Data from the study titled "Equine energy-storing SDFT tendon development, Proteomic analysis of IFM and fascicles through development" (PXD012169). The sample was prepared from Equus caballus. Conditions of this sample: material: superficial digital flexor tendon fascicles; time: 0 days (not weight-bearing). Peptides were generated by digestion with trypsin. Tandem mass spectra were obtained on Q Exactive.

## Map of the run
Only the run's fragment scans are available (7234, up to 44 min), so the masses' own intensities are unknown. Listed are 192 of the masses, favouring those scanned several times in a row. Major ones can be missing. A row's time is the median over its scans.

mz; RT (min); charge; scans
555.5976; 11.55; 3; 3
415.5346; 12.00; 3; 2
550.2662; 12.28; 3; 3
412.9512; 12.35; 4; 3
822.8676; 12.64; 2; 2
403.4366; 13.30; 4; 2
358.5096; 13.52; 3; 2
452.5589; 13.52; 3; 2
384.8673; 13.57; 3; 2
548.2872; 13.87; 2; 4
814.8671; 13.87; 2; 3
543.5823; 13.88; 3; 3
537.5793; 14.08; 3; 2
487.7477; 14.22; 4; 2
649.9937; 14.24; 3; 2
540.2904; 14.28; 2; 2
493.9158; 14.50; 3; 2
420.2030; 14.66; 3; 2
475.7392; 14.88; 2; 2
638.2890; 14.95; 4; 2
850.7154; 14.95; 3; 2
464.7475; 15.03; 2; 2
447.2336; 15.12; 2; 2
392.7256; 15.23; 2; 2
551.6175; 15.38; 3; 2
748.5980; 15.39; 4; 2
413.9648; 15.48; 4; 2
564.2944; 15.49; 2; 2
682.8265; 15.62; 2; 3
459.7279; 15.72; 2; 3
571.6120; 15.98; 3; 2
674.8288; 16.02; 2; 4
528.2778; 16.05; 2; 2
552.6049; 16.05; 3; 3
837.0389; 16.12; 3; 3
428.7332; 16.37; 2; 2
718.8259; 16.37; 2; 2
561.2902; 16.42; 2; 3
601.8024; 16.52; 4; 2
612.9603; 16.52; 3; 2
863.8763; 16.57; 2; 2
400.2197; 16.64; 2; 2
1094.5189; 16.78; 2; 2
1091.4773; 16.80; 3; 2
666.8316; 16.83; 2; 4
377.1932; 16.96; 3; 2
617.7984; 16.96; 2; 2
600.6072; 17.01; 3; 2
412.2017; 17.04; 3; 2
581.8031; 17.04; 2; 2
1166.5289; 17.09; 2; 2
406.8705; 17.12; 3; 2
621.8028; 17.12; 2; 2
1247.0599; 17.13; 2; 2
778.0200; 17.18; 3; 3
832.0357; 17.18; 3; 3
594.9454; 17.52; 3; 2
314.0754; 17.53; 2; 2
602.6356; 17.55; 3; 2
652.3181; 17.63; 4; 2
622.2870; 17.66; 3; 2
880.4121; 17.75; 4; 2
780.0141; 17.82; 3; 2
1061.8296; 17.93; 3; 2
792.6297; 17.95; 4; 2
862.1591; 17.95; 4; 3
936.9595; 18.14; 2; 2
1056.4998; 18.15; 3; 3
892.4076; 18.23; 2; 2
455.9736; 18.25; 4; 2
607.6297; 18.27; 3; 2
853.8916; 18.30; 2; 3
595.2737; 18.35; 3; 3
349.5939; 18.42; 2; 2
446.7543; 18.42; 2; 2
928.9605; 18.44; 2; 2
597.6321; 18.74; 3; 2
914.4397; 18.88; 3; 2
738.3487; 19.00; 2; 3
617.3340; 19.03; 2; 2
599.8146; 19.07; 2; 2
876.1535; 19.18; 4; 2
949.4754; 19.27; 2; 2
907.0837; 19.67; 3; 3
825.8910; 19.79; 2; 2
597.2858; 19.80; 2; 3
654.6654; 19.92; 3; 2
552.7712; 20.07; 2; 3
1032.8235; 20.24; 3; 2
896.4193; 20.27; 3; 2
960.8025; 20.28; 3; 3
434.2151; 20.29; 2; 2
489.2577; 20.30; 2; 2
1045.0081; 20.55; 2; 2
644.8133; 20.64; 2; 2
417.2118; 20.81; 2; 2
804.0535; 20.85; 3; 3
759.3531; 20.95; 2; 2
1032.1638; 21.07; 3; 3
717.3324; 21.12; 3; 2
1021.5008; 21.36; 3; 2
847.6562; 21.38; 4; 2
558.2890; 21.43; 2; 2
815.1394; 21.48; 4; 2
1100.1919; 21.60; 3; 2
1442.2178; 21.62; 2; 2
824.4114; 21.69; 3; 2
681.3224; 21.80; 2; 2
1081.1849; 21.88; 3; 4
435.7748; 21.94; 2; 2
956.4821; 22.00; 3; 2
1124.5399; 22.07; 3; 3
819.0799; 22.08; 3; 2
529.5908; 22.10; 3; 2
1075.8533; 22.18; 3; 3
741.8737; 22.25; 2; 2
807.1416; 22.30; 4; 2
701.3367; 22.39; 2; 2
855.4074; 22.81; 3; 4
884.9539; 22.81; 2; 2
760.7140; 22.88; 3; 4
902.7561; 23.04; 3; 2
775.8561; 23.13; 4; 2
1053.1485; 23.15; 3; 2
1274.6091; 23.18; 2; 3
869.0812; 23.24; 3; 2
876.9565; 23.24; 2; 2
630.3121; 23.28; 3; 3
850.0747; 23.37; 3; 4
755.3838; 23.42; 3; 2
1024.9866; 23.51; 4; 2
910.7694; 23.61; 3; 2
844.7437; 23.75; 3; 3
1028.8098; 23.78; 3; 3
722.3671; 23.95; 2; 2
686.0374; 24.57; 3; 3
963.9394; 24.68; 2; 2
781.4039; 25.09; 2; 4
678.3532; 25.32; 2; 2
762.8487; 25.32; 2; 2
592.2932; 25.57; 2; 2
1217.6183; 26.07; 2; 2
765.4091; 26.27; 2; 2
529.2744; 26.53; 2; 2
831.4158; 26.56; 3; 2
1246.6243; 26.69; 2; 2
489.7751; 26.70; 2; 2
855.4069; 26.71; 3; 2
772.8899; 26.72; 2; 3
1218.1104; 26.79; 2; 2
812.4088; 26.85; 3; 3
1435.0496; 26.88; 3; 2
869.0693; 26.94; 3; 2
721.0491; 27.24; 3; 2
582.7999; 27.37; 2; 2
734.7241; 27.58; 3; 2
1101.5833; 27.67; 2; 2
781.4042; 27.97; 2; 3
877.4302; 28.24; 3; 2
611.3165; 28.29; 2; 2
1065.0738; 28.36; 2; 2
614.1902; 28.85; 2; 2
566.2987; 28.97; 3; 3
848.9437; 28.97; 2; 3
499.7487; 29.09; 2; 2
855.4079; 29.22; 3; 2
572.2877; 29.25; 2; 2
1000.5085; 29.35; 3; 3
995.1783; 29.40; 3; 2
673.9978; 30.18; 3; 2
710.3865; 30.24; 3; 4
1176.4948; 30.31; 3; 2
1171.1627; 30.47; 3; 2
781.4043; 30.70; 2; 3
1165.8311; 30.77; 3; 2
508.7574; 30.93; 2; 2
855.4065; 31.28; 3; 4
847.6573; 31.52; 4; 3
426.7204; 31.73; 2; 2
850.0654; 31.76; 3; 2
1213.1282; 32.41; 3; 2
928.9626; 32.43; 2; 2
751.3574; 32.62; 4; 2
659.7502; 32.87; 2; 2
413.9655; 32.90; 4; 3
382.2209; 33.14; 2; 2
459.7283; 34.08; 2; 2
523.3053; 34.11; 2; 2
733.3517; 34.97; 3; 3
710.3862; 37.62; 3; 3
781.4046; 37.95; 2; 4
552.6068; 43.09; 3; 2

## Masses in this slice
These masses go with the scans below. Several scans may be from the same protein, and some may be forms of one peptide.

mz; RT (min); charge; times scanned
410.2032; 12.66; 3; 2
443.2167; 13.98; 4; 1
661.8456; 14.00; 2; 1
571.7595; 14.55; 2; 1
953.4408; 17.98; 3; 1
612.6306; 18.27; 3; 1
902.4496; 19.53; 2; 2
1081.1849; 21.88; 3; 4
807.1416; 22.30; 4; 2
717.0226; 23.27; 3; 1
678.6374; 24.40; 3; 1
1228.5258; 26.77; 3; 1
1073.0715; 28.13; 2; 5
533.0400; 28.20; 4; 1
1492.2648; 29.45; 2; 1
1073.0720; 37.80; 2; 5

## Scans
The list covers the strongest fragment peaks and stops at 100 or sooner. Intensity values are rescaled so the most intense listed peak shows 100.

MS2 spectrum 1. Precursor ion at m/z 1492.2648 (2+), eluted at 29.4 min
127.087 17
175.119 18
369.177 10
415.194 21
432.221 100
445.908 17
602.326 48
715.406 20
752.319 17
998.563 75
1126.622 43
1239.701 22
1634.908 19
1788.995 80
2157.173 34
Likeliest peptide: GPSGEP[Oxidation]GTAGPP[Oxidation]GTPGPQGLLGAP[Oxidation]GILGLP[Oxidation]GSR (confidence 0.35)
From: Collagen type I alpha 2 chain (COL1A2, F6RTI8), if the peptide is right
Fragment annotation: {"127.087": "a2", "175.119": "y1", "369.177": "internal PP[Oxidation]GT", "415.194": "y4-NH3", "432.221": "y4", "602.326": "y6", "715.406": "y7", "752.319": "b9-H2O", "998.563": "y10", "1126.622": "y12", "1239.701": "y13", "1634.908": "y17", "1788.995": "y19", "2157.173": "y23"}

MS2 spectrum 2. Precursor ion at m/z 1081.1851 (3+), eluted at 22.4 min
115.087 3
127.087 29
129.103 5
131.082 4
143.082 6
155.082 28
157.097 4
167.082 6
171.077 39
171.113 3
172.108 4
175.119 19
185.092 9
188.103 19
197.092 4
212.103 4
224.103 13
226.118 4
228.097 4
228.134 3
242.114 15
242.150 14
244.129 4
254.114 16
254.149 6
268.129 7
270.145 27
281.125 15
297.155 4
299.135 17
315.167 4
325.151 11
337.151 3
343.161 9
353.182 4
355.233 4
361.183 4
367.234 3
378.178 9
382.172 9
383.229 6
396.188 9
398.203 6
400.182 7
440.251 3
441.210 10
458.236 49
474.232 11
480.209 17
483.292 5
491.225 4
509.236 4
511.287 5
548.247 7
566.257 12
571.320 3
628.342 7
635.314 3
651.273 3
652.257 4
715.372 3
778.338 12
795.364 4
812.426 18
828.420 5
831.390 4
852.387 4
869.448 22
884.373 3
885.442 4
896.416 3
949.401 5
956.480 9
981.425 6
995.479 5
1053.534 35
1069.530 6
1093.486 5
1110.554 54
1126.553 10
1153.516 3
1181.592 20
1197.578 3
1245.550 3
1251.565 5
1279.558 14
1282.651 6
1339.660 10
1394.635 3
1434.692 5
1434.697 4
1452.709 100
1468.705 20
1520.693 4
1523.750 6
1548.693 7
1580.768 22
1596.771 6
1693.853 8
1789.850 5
Likeliest peptide: GPSGPP[Oxidation]GP[Oxidation]DGNKGEP[Oxidation]GVLGAP[Oxidation]GTAGPSGPSGLPGER (confidence 0.75)
From: Collagen type I alpha 2 chain (COL1A2, F6RTI8), if the peptide is right
Fragment annotation: {"127.087": "a2", "129.103": "internal GV-CO", "143.082": "internal P[Oxidation]G-CO", "155.082": "b2", "157.097": "internal GV", "167.082": "internal PS-H2O", "171.077": "internal P[Oxidation]G", "171.113": "internal LG", "175.119": "y1", "185.092": "internal PS", "224.103": "b3-H2O", "226.118": "internal AGP", "242.114": "b3", "242.150": "internal LGA", "268.129": "internal GPP[Oxidation]", "270.145": "internal P[Oxidation]GV", "281.125": "b4-H2O", "297.155": "internal KGE-H2O", "299.135": "b4", "315.167": "internal KGE", "325.151": "internal GPP[Oxidation]G", "343.161": "internal AP[Oxidation]GT", "361.183": "y3", "378.178": "b5-H2O", "383.229": "internal P[Oxidation]GVL", "396.188": "b5", "398.203": "y8-NH3 2+", "400.182": "internal P[Oxidation]GTAG", "440.251": "internal P[Oxidation]GVLG", "441.210": "y4-NH3", "458.236": "y4", "491.225": "b6-H2O", "509.236": "b6", "511.287": "internal P[Oxidation]GVLGA", "548.247": "b7-H2O", "566.257": "b7", "571.320": "y5", "628.342": "y6", "715.372": "y7", "812.426": "y8", "831.390": "b18 2+", "869.448": "y9", "956.480": "y10", "1053.534": "y11", "1093.486": "b12", "1110.554": "y12", "1181.592": "y13", "1251.565": "a14", "1279.558": "b14", "1282.651": "y14", "1339.660": "y15", "1434.697": "y16-H2O", "1452.709": "y16", "1520.693": "a17", "1523.750": "y17", "1548.693": "b17", "1580.768": "y18", "1693.853": "y19", "1789.850": "b20"}

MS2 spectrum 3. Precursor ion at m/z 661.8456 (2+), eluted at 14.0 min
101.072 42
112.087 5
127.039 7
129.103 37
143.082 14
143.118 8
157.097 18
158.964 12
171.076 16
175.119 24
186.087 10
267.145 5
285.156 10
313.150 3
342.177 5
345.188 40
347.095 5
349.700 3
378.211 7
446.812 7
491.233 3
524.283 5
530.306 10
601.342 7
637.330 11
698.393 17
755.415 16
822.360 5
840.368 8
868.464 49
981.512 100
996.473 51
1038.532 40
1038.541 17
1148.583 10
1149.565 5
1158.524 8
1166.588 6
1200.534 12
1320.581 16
Likeliest peptide: GVQGP[Oxidation]P[Oxidation]GPAGKP[Oxidation]GR (confidence 0.75)
From: Collagen type V alpha 1 chain (COL5A1, A0A5F5PRZ7), if the peptide is right
Fragment annotation: {"101.072": "imm. Q", "112.087": "imm. R-NH3", "129.103": "a2", "143.082": "internal GP[Oxidation]-CO", "157.097": "b2", "171.076": "internal GP[Oxidation]", "175.119": "y1", "186.087": "internal QG", "267.145": "b3-H2O", "285.156": "b3", "342.177": "b4", "345.188": "y3", "349.700": "y7 2+", "378.211": "y8 2+", "524.283": "internal P[Oxidation]GPAGK", "530.306": "y5", "601.342": "y6", "698.393": "y7", "755.415": "y8", "868.464": "y9", "981.512": "y10", "1038.532": "y11", "1149.565": "y12-NH3", "1166.588": "y12"}

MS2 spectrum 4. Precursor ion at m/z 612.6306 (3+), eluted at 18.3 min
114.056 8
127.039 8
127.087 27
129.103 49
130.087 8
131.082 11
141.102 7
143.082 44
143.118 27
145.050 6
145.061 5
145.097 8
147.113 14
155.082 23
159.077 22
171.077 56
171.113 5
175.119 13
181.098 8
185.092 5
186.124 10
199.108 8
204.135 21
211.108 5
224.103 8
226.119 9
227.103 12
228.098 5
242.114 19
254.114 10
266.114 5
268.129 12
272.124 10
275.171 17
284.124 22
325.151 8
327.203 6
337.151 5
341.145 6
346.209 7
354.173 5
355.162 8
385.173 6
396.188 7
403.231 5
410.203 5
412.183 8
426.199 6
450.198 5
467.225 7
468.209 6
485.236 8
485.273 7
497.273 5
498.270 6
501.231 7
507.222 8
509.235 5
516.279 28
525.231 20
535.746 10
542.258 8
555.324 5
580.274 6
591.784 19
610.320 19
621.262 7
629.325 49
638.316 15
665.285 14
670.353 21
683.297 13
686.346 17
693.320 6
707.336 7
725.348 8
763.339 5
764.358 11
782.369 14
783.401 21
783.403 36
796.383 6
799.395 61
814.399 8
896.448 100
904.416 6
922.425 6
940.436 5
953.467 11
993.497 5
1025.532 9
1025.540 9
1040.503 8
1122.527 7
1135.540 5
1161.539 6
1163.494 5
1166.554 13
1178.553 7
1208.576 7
Likeliest peptide: TGP[Oxidation]P[Oxidation]GPSGISGPP[Oxidation]GP[Oxidation]P[Oxidation]GAAGK (confidence 0.50); TGP[Oxidation]PGP[Oxidation]SGISGPP[Oxidation]GP[Oxidation]P[Oxidation]GAAGK (confidence 0.15); TGPP[Oxidation]GP[Oxidation]SGISGPP[Oxidation]GP[Oxidation]P[Oxidation]GAAGK (confidence 0.10)
Same sequence; the site is what is uncertain.
From: Collagen type I alpha 2 chain (COL1A2, F6RTI8), if the peptide is right
Fragment annotation for the first candidate: {"129.103": "y1-H2O", "130.087": "y1-NH3", "131.082": "a2", "147.113": "y1", "159.077": "b2", "186.124": "y2-H2O", "204.135": "y2", "224.103": "internal GPS-H2O", "242.114": "internal GPS", "254.114": "b3-H2O", "268.129": "internal P[Oxidation]GP", "272.124": "b3", "275.171": "y3", "284.124": "internal GP[Oxidation]P[Oxidation]", "325.151": "internal GPP[Oxidation]G", "341.145": "internal GP[Oxidation]P[Oxidation]G", "346.209": "y4", "355.162": "internal P[Oxidation]GPS", "385.173": "b4", "403.231": "y5", "412.183": "internal P[Oxidation]GPSG", "426.199": "internal P[Oxidation]P[Oxidation]GAA", "468.209": "internal P[Oxidation]P[Oxidation]GPS", "516.279": "y6", "525.231": "internal P[Oxidation]P[Oxidation]GPSG", "629.325": "y7", "665.285": "b8-H2O", "683.297": "b8", "686.346": "y8", "782.369": "y9-NH3", "796.383": "b9", "799.395": "y9", "896.448": "y10", "922.425": "b11-H2O", "940.436": "b11", "953.467": "y11", "1040.503": "y12"}

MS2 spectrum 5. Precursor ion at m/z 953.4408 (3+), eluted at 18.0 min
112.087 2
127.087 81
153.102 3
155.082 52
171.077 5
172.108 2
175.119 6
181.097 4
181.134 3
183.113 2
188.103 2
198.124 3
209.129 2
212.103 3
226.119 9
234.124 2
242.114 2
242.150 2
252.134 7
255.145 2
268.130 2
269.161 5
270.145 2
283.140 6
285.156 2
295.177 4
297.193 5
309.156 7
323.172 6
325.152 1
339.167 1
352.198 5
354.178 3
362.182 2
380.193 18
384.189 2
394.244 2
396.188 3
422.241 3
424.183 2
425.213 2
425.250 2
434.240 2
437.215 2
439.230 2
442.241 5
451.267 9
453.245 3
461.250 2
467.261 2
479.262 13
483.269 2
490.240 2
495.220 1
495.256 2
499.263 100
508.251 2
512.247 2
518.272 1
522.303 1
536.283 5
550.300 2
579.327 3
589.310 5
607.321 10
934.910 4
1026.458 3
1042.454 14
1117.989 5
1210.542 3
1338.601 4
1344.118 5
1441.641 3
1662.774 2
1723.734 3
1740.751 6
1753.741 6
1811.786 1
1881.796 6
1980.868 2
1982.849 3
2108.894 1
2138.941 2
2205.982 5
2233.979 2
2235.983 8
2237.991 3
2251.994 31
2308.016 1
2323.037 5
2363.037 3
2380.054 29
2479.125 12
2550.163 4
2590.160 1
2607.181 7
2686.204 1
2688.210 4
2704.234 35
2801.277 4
Likeliest peptide: GPPGAVGAP[Oxidation]GVNGAP[Oxidation]GEAGRDGNP[Oxidation]GSDGPP[Oxidation]GR (confidence 0.70)
From: Collagen type I alpha 2 chain (COL1A2, F6RTI8), if the peptide is right
Fragment annotation: {"112.087": "imm. R-NH3", "127.087": "a2", "155.082": "b2", "171.077": "internal P[Oxidation]G", "175.119": "y1", "226.119": "internal PGA", "234.124": "b3-H2O", "242.114": "internal GAP[Oxidation]", "252.134": "b3", "268.130": "internal GPP[Oxidation]", "270.145": "internal P[Oxidation]GV", "285.156": "internal GAVG", "309.156": "b4", "323.172": "internal PPGA", "325.152": "internal GPP[Oxidation]G", "352.198": "a5", "362.182": "b5-H2O", "380.193": "b5", "384.189": "internal P[Oxidation]GVN", "422.241": "internal PPGAV", "425.213": "y4-NH3", "442.241": "y4", "451.267": "a6", "453.245": "internal PGAVGA", "461.250": "b6-H2O", "479.262": "b6", "499.263": "y5", "512.247": "internal P[Oxidation]GVNGA", "518.272": "b7-H2O", "536.283": "b7", "579.327": "a8", "589.310": "b8-H2O", "607.321": "b8", "934.910": "y20 2+", "1042.454": "y11", "1117.989": "y24-NH3 2+", "1344.118": "y30-NH3 2+", "1441.641": "y15", "1723.734": "y18-NH3", "1740.751": "y18", "1811.786": "y19", "1982.849": "y21", "2138.941": "y23", "2233.979": "y24-H2O", "2251.994": "y24", "2323.037": "y25", "2363.037": "y26-NH3", "2380.054": "y26", "2479.125": "y27", "2550.163": "y28", "2590.160": "y29-NH3", "2607.181": "y29", "2686.204": "y30-H2O", "2704.234": "y30", "2801.277": "y31"}

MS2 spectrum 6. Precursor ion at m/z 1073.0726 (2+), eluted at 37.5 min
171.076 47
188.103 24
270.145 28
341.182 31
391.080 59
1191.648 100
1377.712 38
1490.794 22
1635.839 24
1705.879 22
Likeliest peptide: GLP[Oxidation]GVAGSLGEP[Oxidation]GPLGIAGPP[Oxidation]GAR (confidence 0.30)
From: Collagen type I alpha 2 chain (COL1A2, F6RTI8), if the peptide is right
Fragment annotation: {"171.076": "internal P[Oxidation]G", "270.145": "internal P[Oxidation]GV", "341.182": "b4", "1191.648": "y13", "1377.712": "y15", "1490.794": "y16", "1705.879": "y19"}

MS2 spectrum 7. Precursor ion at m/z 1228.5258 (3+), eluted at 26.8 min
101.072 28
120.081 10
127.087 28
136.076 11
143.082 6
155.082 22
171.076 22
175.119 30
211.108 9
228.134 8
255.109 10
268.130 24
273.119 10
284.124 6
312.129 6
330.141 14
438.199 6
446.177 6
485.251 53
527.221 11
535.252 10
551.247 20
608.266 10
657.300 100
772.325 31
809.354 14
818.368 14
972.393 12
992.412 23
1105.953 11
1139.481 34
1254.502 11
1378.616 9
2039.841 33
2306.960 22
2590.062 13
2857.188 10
Likeliest peptide: unassigned

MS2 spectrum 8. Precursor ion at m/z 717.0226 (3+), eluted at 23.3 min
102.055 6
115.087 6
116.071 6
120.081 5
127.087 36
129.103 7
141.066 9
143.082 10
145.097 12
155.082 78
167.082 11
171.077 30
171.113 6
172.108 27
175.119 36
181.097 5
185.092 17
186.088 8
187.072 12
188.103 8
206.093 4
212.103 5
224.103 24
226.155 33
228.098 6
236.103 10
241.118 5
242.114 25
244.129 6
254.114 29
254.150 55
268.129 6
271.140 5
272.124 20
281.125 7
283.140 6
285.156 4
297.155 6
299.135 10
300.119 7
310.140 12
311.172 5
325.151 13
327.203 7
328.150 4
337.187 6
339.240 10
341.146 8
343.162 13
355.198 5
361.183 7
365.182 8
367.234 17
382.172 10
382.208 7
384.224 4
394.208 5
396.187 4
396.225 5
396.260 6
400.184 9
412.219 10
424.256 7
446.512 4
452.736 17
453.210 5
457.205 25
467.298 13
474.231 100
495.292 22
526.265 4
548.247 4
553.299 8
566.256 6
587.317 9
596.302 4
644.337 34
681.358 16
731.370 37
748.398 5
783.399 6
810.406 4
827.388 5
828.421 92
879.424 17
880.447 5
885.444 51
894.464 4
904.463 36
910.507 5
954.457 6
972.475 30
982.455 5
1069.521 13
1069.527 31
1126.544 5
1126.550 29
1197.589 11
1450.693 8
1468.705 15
Likeliest peptide: GEPGVLGAP[Oxidation]GTAGPSGPSGLP[Oxidation]GER (confidence 0.70)
From: Collagen type I alpha 2 chain (COL1A2, F6RTI8), if the peptide is right
Fragment annotation: {"102.055": "imm. E", "175.119": "y1", "181.097": "y3 2+", "187.072": "b2", "242.114": "internal GAP[Oxidation]", "254.114": "internal P[Oxidation]GT-H2O", "254.150": "internal PGV", "272.124": "internal P[Oxidation]GT", "285.156": "y5-H2O 2+", "299.135": "internal GAP[Oxidation]G", "300.119": "internal P[Oxidation]GE", "327.203": "internal GVLG", "341.146": "b4", "343.162": "internal AP[Oxidation]GT", "355.198": "internal LGAP[Oxidation]", "361.183": "y3", "367.234": "internal PGVL", "400.184": "internal P[Oxidation]GTAG", "424.256": "internal PGVLG", "457.205": "y4-NH3", "474.231": "y4", "495.292": "internal PGVLGA", "526.265": "y11-H2O 2+", "553.299": "b6", "587.317": "y5", "644.337": "y6", "681.358": "b8", "731.370": "y7", "810.406": "y8-H2O", "828.421": "y8", "885.444": "y9", "954.457": "y10-H2O", "972.475": "y10", "1069.527": "y11", "1126.550": "y12", "1197.589": "y13", "1450.693": "y16-H2O", "1468.705": "y16"}

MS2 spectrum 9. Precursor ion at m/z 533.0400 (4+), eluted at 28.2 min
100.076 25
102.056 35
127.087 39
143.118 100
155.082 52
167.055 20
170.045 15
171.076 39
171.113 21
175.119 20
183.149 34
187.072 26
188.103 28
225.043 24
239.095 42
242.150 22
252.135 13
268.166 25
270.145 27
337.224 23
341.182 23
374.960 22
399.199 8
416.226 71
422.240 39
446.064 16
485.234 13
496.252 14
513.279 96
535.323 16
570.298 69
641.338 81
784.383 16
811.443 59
Likeliest peptide: GLP[Oxidation]GVAGSLGEPGPLGIAGPP[Oxidation]GAR (confidence 0.35)
From: Collagen type I alpha 2 chain (COL1A2, F6RTI8), if the peptide is right
Fragment annotation: {"102.056": "imm. E", "127.087": "internal PG-CO", "143.118": "a2", "155.082": "internal PG", "171.076": "internal P[Oxidation]G", "171.113": "b2", "175.119": "y1", "187.072": "internal GE", "242.150": "internal GIA", "252.135": "internal PGP", "268.166": "internal GPL", "270.145": "internal P[Oxidation]GV", "341.182": "b4", "399.199": "y4-NH3", "416.226": "y4", "422.240": "b5-H2O", "485.234": "internal P[Oxidation]GVAGS", "496.252": "y5-NH3", "513.279": "y5", "535.323": "internal PGPLGI", "570.298": "y6", "641.338": "y7", "811.443": "y9"}

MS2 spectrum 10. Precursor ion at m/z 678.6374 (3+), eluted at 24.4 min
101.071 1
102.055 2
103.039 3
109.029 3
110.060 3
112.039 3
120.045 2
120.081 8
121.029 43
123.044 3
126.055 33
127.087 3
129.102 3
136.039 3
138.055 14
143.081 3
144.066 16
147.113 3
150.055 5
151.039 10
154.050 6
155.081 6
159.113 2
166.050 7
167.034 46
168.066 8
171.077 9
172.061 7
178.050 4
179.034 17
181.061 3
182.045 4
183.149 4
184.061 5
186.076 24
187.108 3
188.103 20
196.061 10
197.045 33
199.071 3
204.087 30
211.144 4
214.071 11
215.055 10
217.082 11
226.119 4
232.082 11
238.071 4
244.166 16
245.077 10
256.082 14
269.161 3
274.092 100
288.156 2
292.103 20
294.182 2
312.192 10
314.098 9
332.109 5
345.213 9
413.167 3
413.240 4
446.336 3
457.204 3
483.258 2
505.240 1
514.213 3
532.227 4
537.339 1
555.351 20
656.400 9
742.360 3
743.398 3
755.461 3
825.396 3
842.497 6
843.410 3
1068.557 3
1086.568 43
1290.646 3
Likeliest peptide: DESVTPLTPK + O-linked sugar of composition HexNAc1Hex1NeuAc2 (+947.323 Da) (site open) (confidence 0.90)
From: Mimecan (OGN, F6PVJ6)
Fragment annotation: {"102.055": "imm. E", "129.102": "y1-H2O", "138.055": "HexNAc fragment oxonium", "144.066": "HexNAc fragment oxonium", "147.113": "y1", "159.113": "internal SV-CO", "168.066": "HexNAc-2H2O oxonium", "183.149": "internal PL-CO", "186.076": "HexNAc-H2O oxonium", "187.108": "internal SV", "204.087": "HexNAc oxonium", "211.144": "internal PL", "217.082": "a2", "244.166": "y2", "245.077": "b2", "274.092": "NeuAc-H2O oxonium", "288.156": "internal SVT", "292.103": "NeuAc oxonium", "294.182": "internal TPL-H2O", "312.192": "internal TPL", "314.098": "b3-H2O", "332.109": "b3", "345.213": "y3", "413.167": "b4-H2O", "413.240": "y8-NH3 2+", "514.213": "b5-H2O", "532.227": "b5", "537.339": "y5-H2O", "555.351": "y5", "656.400": "y6", "742.360": "b7", "755.461": "y7", "825.396": "b8-H2O", "842.497": "y8", "843.410": "b8", "1086.568": "Y0"}

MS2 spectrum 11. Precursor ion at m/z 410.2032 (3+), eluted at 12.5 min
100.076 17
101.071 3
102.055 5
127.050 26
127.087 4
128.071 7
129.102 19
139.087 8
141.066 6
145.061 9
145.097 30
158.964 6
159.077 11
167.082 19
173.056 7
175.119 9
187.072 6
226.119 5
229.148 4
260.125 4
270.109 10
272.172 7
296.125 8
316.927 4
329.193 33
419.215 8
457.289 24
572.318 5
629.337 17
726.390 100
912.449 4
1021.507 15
Likeliest peptide: unassigned

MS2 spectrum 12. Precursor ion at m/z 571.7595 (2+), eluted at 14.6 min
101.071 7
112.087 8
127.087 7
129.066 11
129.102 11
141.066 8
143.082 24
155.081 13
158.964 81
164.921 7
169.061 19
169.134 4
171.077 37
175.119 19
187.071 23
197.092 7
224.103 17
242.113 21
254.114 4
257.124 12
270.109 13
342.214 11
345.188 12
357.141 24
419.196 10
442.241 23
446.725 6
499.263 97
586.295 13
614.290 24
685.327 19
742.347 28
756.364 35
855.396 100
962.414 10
Likeliest peptide: EGTP[Oxidation]GADGPP[Oxidation]GR (confidence 0.75)
From: Collagen type II alpha 1 chain (COL2A1, A0A5F5PIB7), if the peptide is right
Fragment annotation: {"101.071": "internal GA-CO", "112.087": "imm. R-NH3", "127.087": "internal GP-CO", "129.066": "internal GA", "143.082": "internal P[Oxidation]G-CO", "155.081": "internal GP", "169.061": "b2-H2O", "171.077": "internal P[Oxidation]G", "175.119": "y1", "187.071": "b2", "242.113": "internal P[Oxidation]GA", "270.109": "b3-H2O", "345.188": "y3", "357.141": "internal P[Oxidation]GAD", "419.196": "y9-H2O 2+", "442.241": "y4", "499.263": "y5", "614.290": "y6", "685.327": "y7", "742.347": "y8", "855.396": "y9"}

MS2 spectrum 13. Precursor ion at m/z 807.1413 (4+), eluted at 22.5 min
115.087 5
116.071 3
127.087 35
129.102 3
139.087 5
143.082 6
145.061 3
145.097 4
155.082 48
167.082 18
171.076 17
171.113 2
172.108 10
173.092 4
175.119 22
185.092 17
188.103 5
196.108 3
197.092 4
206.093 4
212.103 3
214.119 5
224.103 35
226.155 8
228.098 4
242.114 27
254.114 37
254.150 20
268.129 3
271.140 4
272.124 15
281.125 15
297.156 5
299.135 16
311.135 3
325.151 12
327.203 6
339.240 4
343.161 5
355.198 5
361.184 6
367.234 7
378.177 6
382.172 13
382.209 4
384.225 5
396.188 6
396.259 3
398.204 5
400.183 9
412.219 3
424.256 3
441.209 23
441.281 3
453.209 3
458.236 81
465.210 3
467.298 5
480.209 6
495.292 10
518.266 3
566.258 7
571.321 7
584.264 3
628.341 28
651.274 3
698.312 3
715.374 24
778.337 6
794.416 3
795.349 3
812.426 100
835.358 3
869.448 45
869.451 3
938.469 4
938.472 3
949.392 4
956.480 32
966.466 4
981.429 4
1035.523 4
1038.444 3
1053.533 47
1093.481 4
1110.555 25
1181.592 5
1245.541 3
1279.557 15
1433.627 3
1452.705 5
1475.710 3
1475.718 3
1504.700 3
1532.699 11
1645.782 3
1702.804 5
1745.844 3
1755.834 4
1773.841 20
Likeliest peptide: GPSGPP[Oxidation]GPDGNKGEP[Oxidation]GVLGAP[Oxidation]GTAGPSGPSGLPGER (confidence 0.70)
From: Collagen type I alpha 2 chain (COL1A2, F6RTI8), if the peptide is right
Fragment annotation: {"127.087": "a2", "143.082": "internal P[Oxidation]G-CO", "145.061": "internal SG", "145.097": "internal TA-CO", "155.082": "b2", "167.082": "internal PS-H2O", "171.076": "internal P[Oxidation]G", "171.113": "internal LG", "173.092": "internal TA", "175.119": "y1", "185.092": "internal PS", "214.119": "a3", "224.103": "b3-H2O", "242.114": "b3", "254.114": "internal P[Oxidation]GT-H2O", "268.129": "internal GPP[Oxidation]", "271.140": "a4", "272.124": "internal P[Oxidation]GT", "281.125": "b4-H2O", "299.135": "b4", "325.151": "internal GPP[Oxidation]G", "327.203": "internal GVLG", "343.161": "internal AP[Oxidation]GT", "355.198": "internal LGAP[Oxidation]", "361.184": "y3", "378.177": "b5-H2O", "396.188": "b5", "398.204": "y8-NH3 2+", "400.183": "internal P[Oxidation]GTAG", "441.209": "y4-NH3", "458.236": "y4", "480.209": "internal PP[Oxidation]GPD", "518.266": "y11-H2O 2+", "566.258": "b7", "571.321": "y5", "628.341": "y6", "715.374": "y7", "778.337": "b9", "794.416": "y8-H2O", "812.426": "y8", "835.358": "b10", "869.448": "y9", "938.469": "y10-H2O", "956.480": "y10", "1035.523": "y11-H2O", "1053.533": "y11", "1110.555": "y12", "1181.592": "y13", "1245.541": "b14-H2O", "1433.627": "b16", "1452.705": "y16", "1504.700": "a17", "1532.699": "b17", "1645.782": "b18", "1702.804": "b19", "1745.844": "a20", "1755.834": "b20-H2O", "1773.841": "b20"}

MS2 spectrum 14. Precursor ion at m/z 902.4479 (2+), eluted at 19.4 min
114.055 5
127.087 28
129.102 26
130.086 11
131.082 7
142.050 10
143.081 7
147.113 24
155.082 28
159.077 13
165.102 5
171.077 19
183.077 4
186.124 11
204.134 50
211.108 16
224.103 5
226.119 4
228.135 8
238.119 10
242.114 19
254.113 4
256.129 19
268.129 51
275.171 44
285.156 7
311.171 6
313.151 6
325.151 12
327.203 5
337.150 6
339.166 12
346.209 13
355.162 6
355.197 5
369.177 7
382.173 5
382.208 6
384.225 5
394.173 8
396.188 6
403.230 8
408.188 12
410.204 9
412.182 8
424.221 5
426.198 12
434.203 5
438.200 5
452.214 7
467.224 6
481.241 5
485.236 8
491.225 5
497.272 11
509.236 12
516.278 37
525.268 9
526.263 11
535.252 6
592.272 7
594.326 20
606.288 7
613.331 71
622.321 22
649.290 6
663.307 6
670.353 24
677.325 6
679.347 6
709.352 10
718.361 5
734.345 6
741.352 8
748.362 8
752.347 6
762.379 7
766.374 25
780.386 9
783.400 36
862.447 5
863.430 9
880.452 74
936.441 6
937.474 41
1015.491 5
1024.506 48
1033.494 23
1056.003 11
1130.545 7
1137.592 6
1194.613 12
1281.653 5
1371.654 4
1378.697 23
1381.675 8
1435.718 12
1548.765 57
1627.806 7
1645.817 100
Likeliest peptide: TGPP[Oxidation]GPSGISGPP[Oxidation]GPP[Oxidation]GAAGK (confidence 0.90)
From: Collagen type I alpha 2 chain (COL1A2, F6RTI8)
Fragment annotation: {"127.087": "internal GP-CO", "129.102": "y1-H2O", "130.086": "y1-NH3", "131.082": "a2", "143.081": "internal AA", "147.113": "y1", "155.082": "internal GP", "159.077": "b2", "171.077": "internal P[Oxidation]G", "186.124": "y2-H2O", "204.134": "y2", "211.108": "internal PP[Oxidation]", "224.103": "internal GPS-H2O", "228.135": "a3", "238.119": "b3-H2O", "242.114": "internal GPS", "256.129": "b3", "268.129": "internal GPP[Oxidation]", "275.171": "y3", "313.151": "internal P[Oxidation]GAA", "325.151": "internal GPP[Oxidation]G", "339.166": "internal PP[Oxidation]GA", "346.209": "y4", "355.162": "internal P[Oxidation]GPS", "355.197": "internal PSGI", "369.177": "b4", "403.230": "y5", "408.188": "b5-H2O", "410.204": "internal PP[Oxidation]GAA", "412.182": "internal P[Oxidation]GPSG", "426.198": "b5", "438.200": "internal P[Oxidation]GPP[Oxidation]G", "452.214": "internal PP[Oxidation]GPS", "467.224": "internal PP[Oxidation]GAAG", "509.236": "internal PP[Oxidation]GPSG", "516.278": "y6", "525.268": "internal P[Oxidation]GPSGI", "535.252": "internal PP[Oxidation]GPP[Oxidation]G", "592.272": "b7-H2O", "613.331": "y7", "649.290": "b8-H2O", "670.353": "y8", "709.352": "y17-H2O 2+", "718.361": "y17 2+", "762.379": "b9-H2O", "766.374": "y9-NH3", "780.386": "b9", "783.400": "y9", "863.430": "y10-NH3", "880.452": "y10", "937.474": "y11", "1024.506": "y12", "1137.592": "y13", "1194.613": "y14", "1281.653": "y15", "1378.697": "y16", "1435.718": "y17", "1548.765": "y18", "1627.806": "y19-H2O", "1645.817": "y19"}

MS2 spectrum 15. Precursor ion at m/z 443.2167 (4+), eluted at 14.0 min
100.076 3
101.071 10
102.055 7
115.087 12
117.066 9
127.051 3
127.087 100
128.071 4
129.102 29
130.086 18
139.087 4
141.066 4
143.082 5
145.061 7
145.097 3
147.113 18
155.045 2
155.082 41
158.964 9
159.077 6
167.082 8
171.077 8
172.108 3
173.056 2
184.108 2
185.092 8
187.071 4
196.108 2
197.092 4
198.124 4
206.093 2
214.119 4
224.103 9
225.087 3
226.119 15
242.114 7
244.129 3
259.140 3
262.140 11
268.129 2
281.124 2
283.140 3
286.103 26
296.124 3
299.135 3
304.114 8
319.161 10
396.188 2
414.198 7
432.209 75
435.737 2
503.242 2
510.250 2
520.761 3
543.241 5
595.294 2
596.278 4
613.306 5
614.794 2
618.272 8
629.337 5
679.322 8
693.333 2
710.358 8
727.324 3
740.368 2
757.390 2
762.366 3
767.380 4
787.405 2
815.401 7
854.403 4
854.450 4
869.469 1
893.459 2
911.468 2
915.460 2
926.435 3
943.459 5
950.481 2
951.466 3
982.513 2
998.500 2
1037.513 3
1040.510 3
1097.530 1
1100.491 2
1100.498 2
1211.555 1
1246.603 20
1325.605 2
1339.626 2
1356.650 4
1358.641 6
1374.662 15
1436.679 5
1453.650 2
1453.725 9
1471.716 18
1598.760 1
Likeliest peptide: unassigned

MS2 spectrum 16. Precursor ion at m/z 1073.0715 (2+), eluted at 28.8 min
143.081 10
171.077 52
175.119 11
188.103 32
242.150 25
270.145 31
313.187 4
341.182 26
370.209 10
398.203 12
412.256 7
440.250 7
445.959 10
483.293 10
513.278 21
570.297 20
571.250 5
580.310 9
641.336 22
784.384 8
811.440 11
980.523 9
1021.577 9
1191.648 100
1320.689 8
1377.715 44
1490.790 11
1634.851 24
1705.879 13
Likeliest peptide: GLP[Oxidation]GVAGSLGEP[Oxidation]GPLGIAGPP[Oxidation]GAR (confidence 0.70)
From: Collagen type I alpha 2 chain (COL1A2, F6RTI8), if the peptide is right
Fragment annotation: {"143.081": "internal P[Oxidation]G-CO", "171.077": "internal P[Oxidation]G", "175.119": "y1", "242.150": "internal GIA", "270.145": "internal P[Oxidation]GV", "313.187": "a4", "341.182": "b4", "398.203": "internal P[Oxidation]GVAG", "412.256": "a5", "440.250": "b5", "513.278": "y5", "570.297": "y6", "641.336": "y7", "811.440": "y9", "1021.577": "y11", "1191.648": "y13", "1320.689": "y14", "1377.715": "y15", "1490.790": "y16", "1634.851": "y18", "1705.879": "y19"}

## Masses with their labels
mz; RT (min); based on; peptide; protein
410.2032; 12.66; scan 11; no label; -
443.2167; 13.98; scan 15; no label; -
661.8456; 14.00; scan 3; GVQGP[Oxidation]P[Oxidation]GPAGKP[Oxidation]GR (uncertain); COL5A1, if the peptide is right
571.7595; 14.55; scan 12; EGTP[Oxidation]GADGPP[Oxidation]GR (uncertain); COL2A1, if the peptide is right
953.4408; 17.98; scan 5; GPPGAVGAP[Oxidation]GVNGAP[Oxidation]GEAGRDGNP[Oxidation]GSDGPP[Oxidation]GR (uncertain); COL1A2, if the peptide is right
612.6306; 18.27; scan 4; TGP[Oxidation]P[Oxidation]GPSGISGPP[Oxidation]GP[Oxidation]P[Oxidation]GAAGK (only a guess); COL1A2, if the peptide is right
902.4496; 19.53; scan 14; TGPP[Oxidation]GPSGISGPP[Oxidation]GPP[Oxidation]GAAGK; COL1A2
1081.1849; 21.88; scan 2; GPSGPP[Oxidation]GP[Oxidation]DGNKGEP[Oxidation]GVLGAP[Oxidation]GTAGPSGPSGLPGER (uncertain); COL1A2, if the peptide is right
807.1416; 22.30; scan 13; GPSGPP[Oxidation]GPDGNKGEP[Oxidation]GVLGAP[Oxidation]GTAGPSGPSGLPGER (uncertain); COL1A2, if the peptide is right
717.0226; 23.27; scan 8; GEPGVLGAP[Oxidation]GTAGPSGPSGLP[Oxidation]GER (uncertain); COL1A2, if the peptide is right
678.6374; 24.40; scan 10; DESVTPLTPK with O-linked sugar of composition HexNAc1Hex1NeuAc2 (+947.323 Da); the site is not settled; OGN
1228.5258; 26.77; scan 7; no label; -
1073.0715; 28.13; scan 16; GLP[Oxidation]GVAGSLGEP[Oxidation]GPLGIAGPP[Oxidation]GAR (uncertain); COL1A2, if the peptide is right
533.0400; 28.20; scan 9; GLP[Oxidation]GVAGSLGEPGPLGIAGPP[Oxidation]GAR (only a guess); COL1A2, if the peptide is right
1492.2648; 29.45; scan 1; GPSGEP[Oxidation]GTAGPP[Oxidation]GTPGPQGLLGAP[Oxidation]GILGLP[Oxidation]GSR (only a guess); COL1A2, if the peptide is right
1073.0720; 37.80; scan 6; GLP[Oxidation]GVAGSLGEP[Oxidation]GPLGIAGPP[Oxidation]GAR (only a guess); COL1A2, if the peptide is right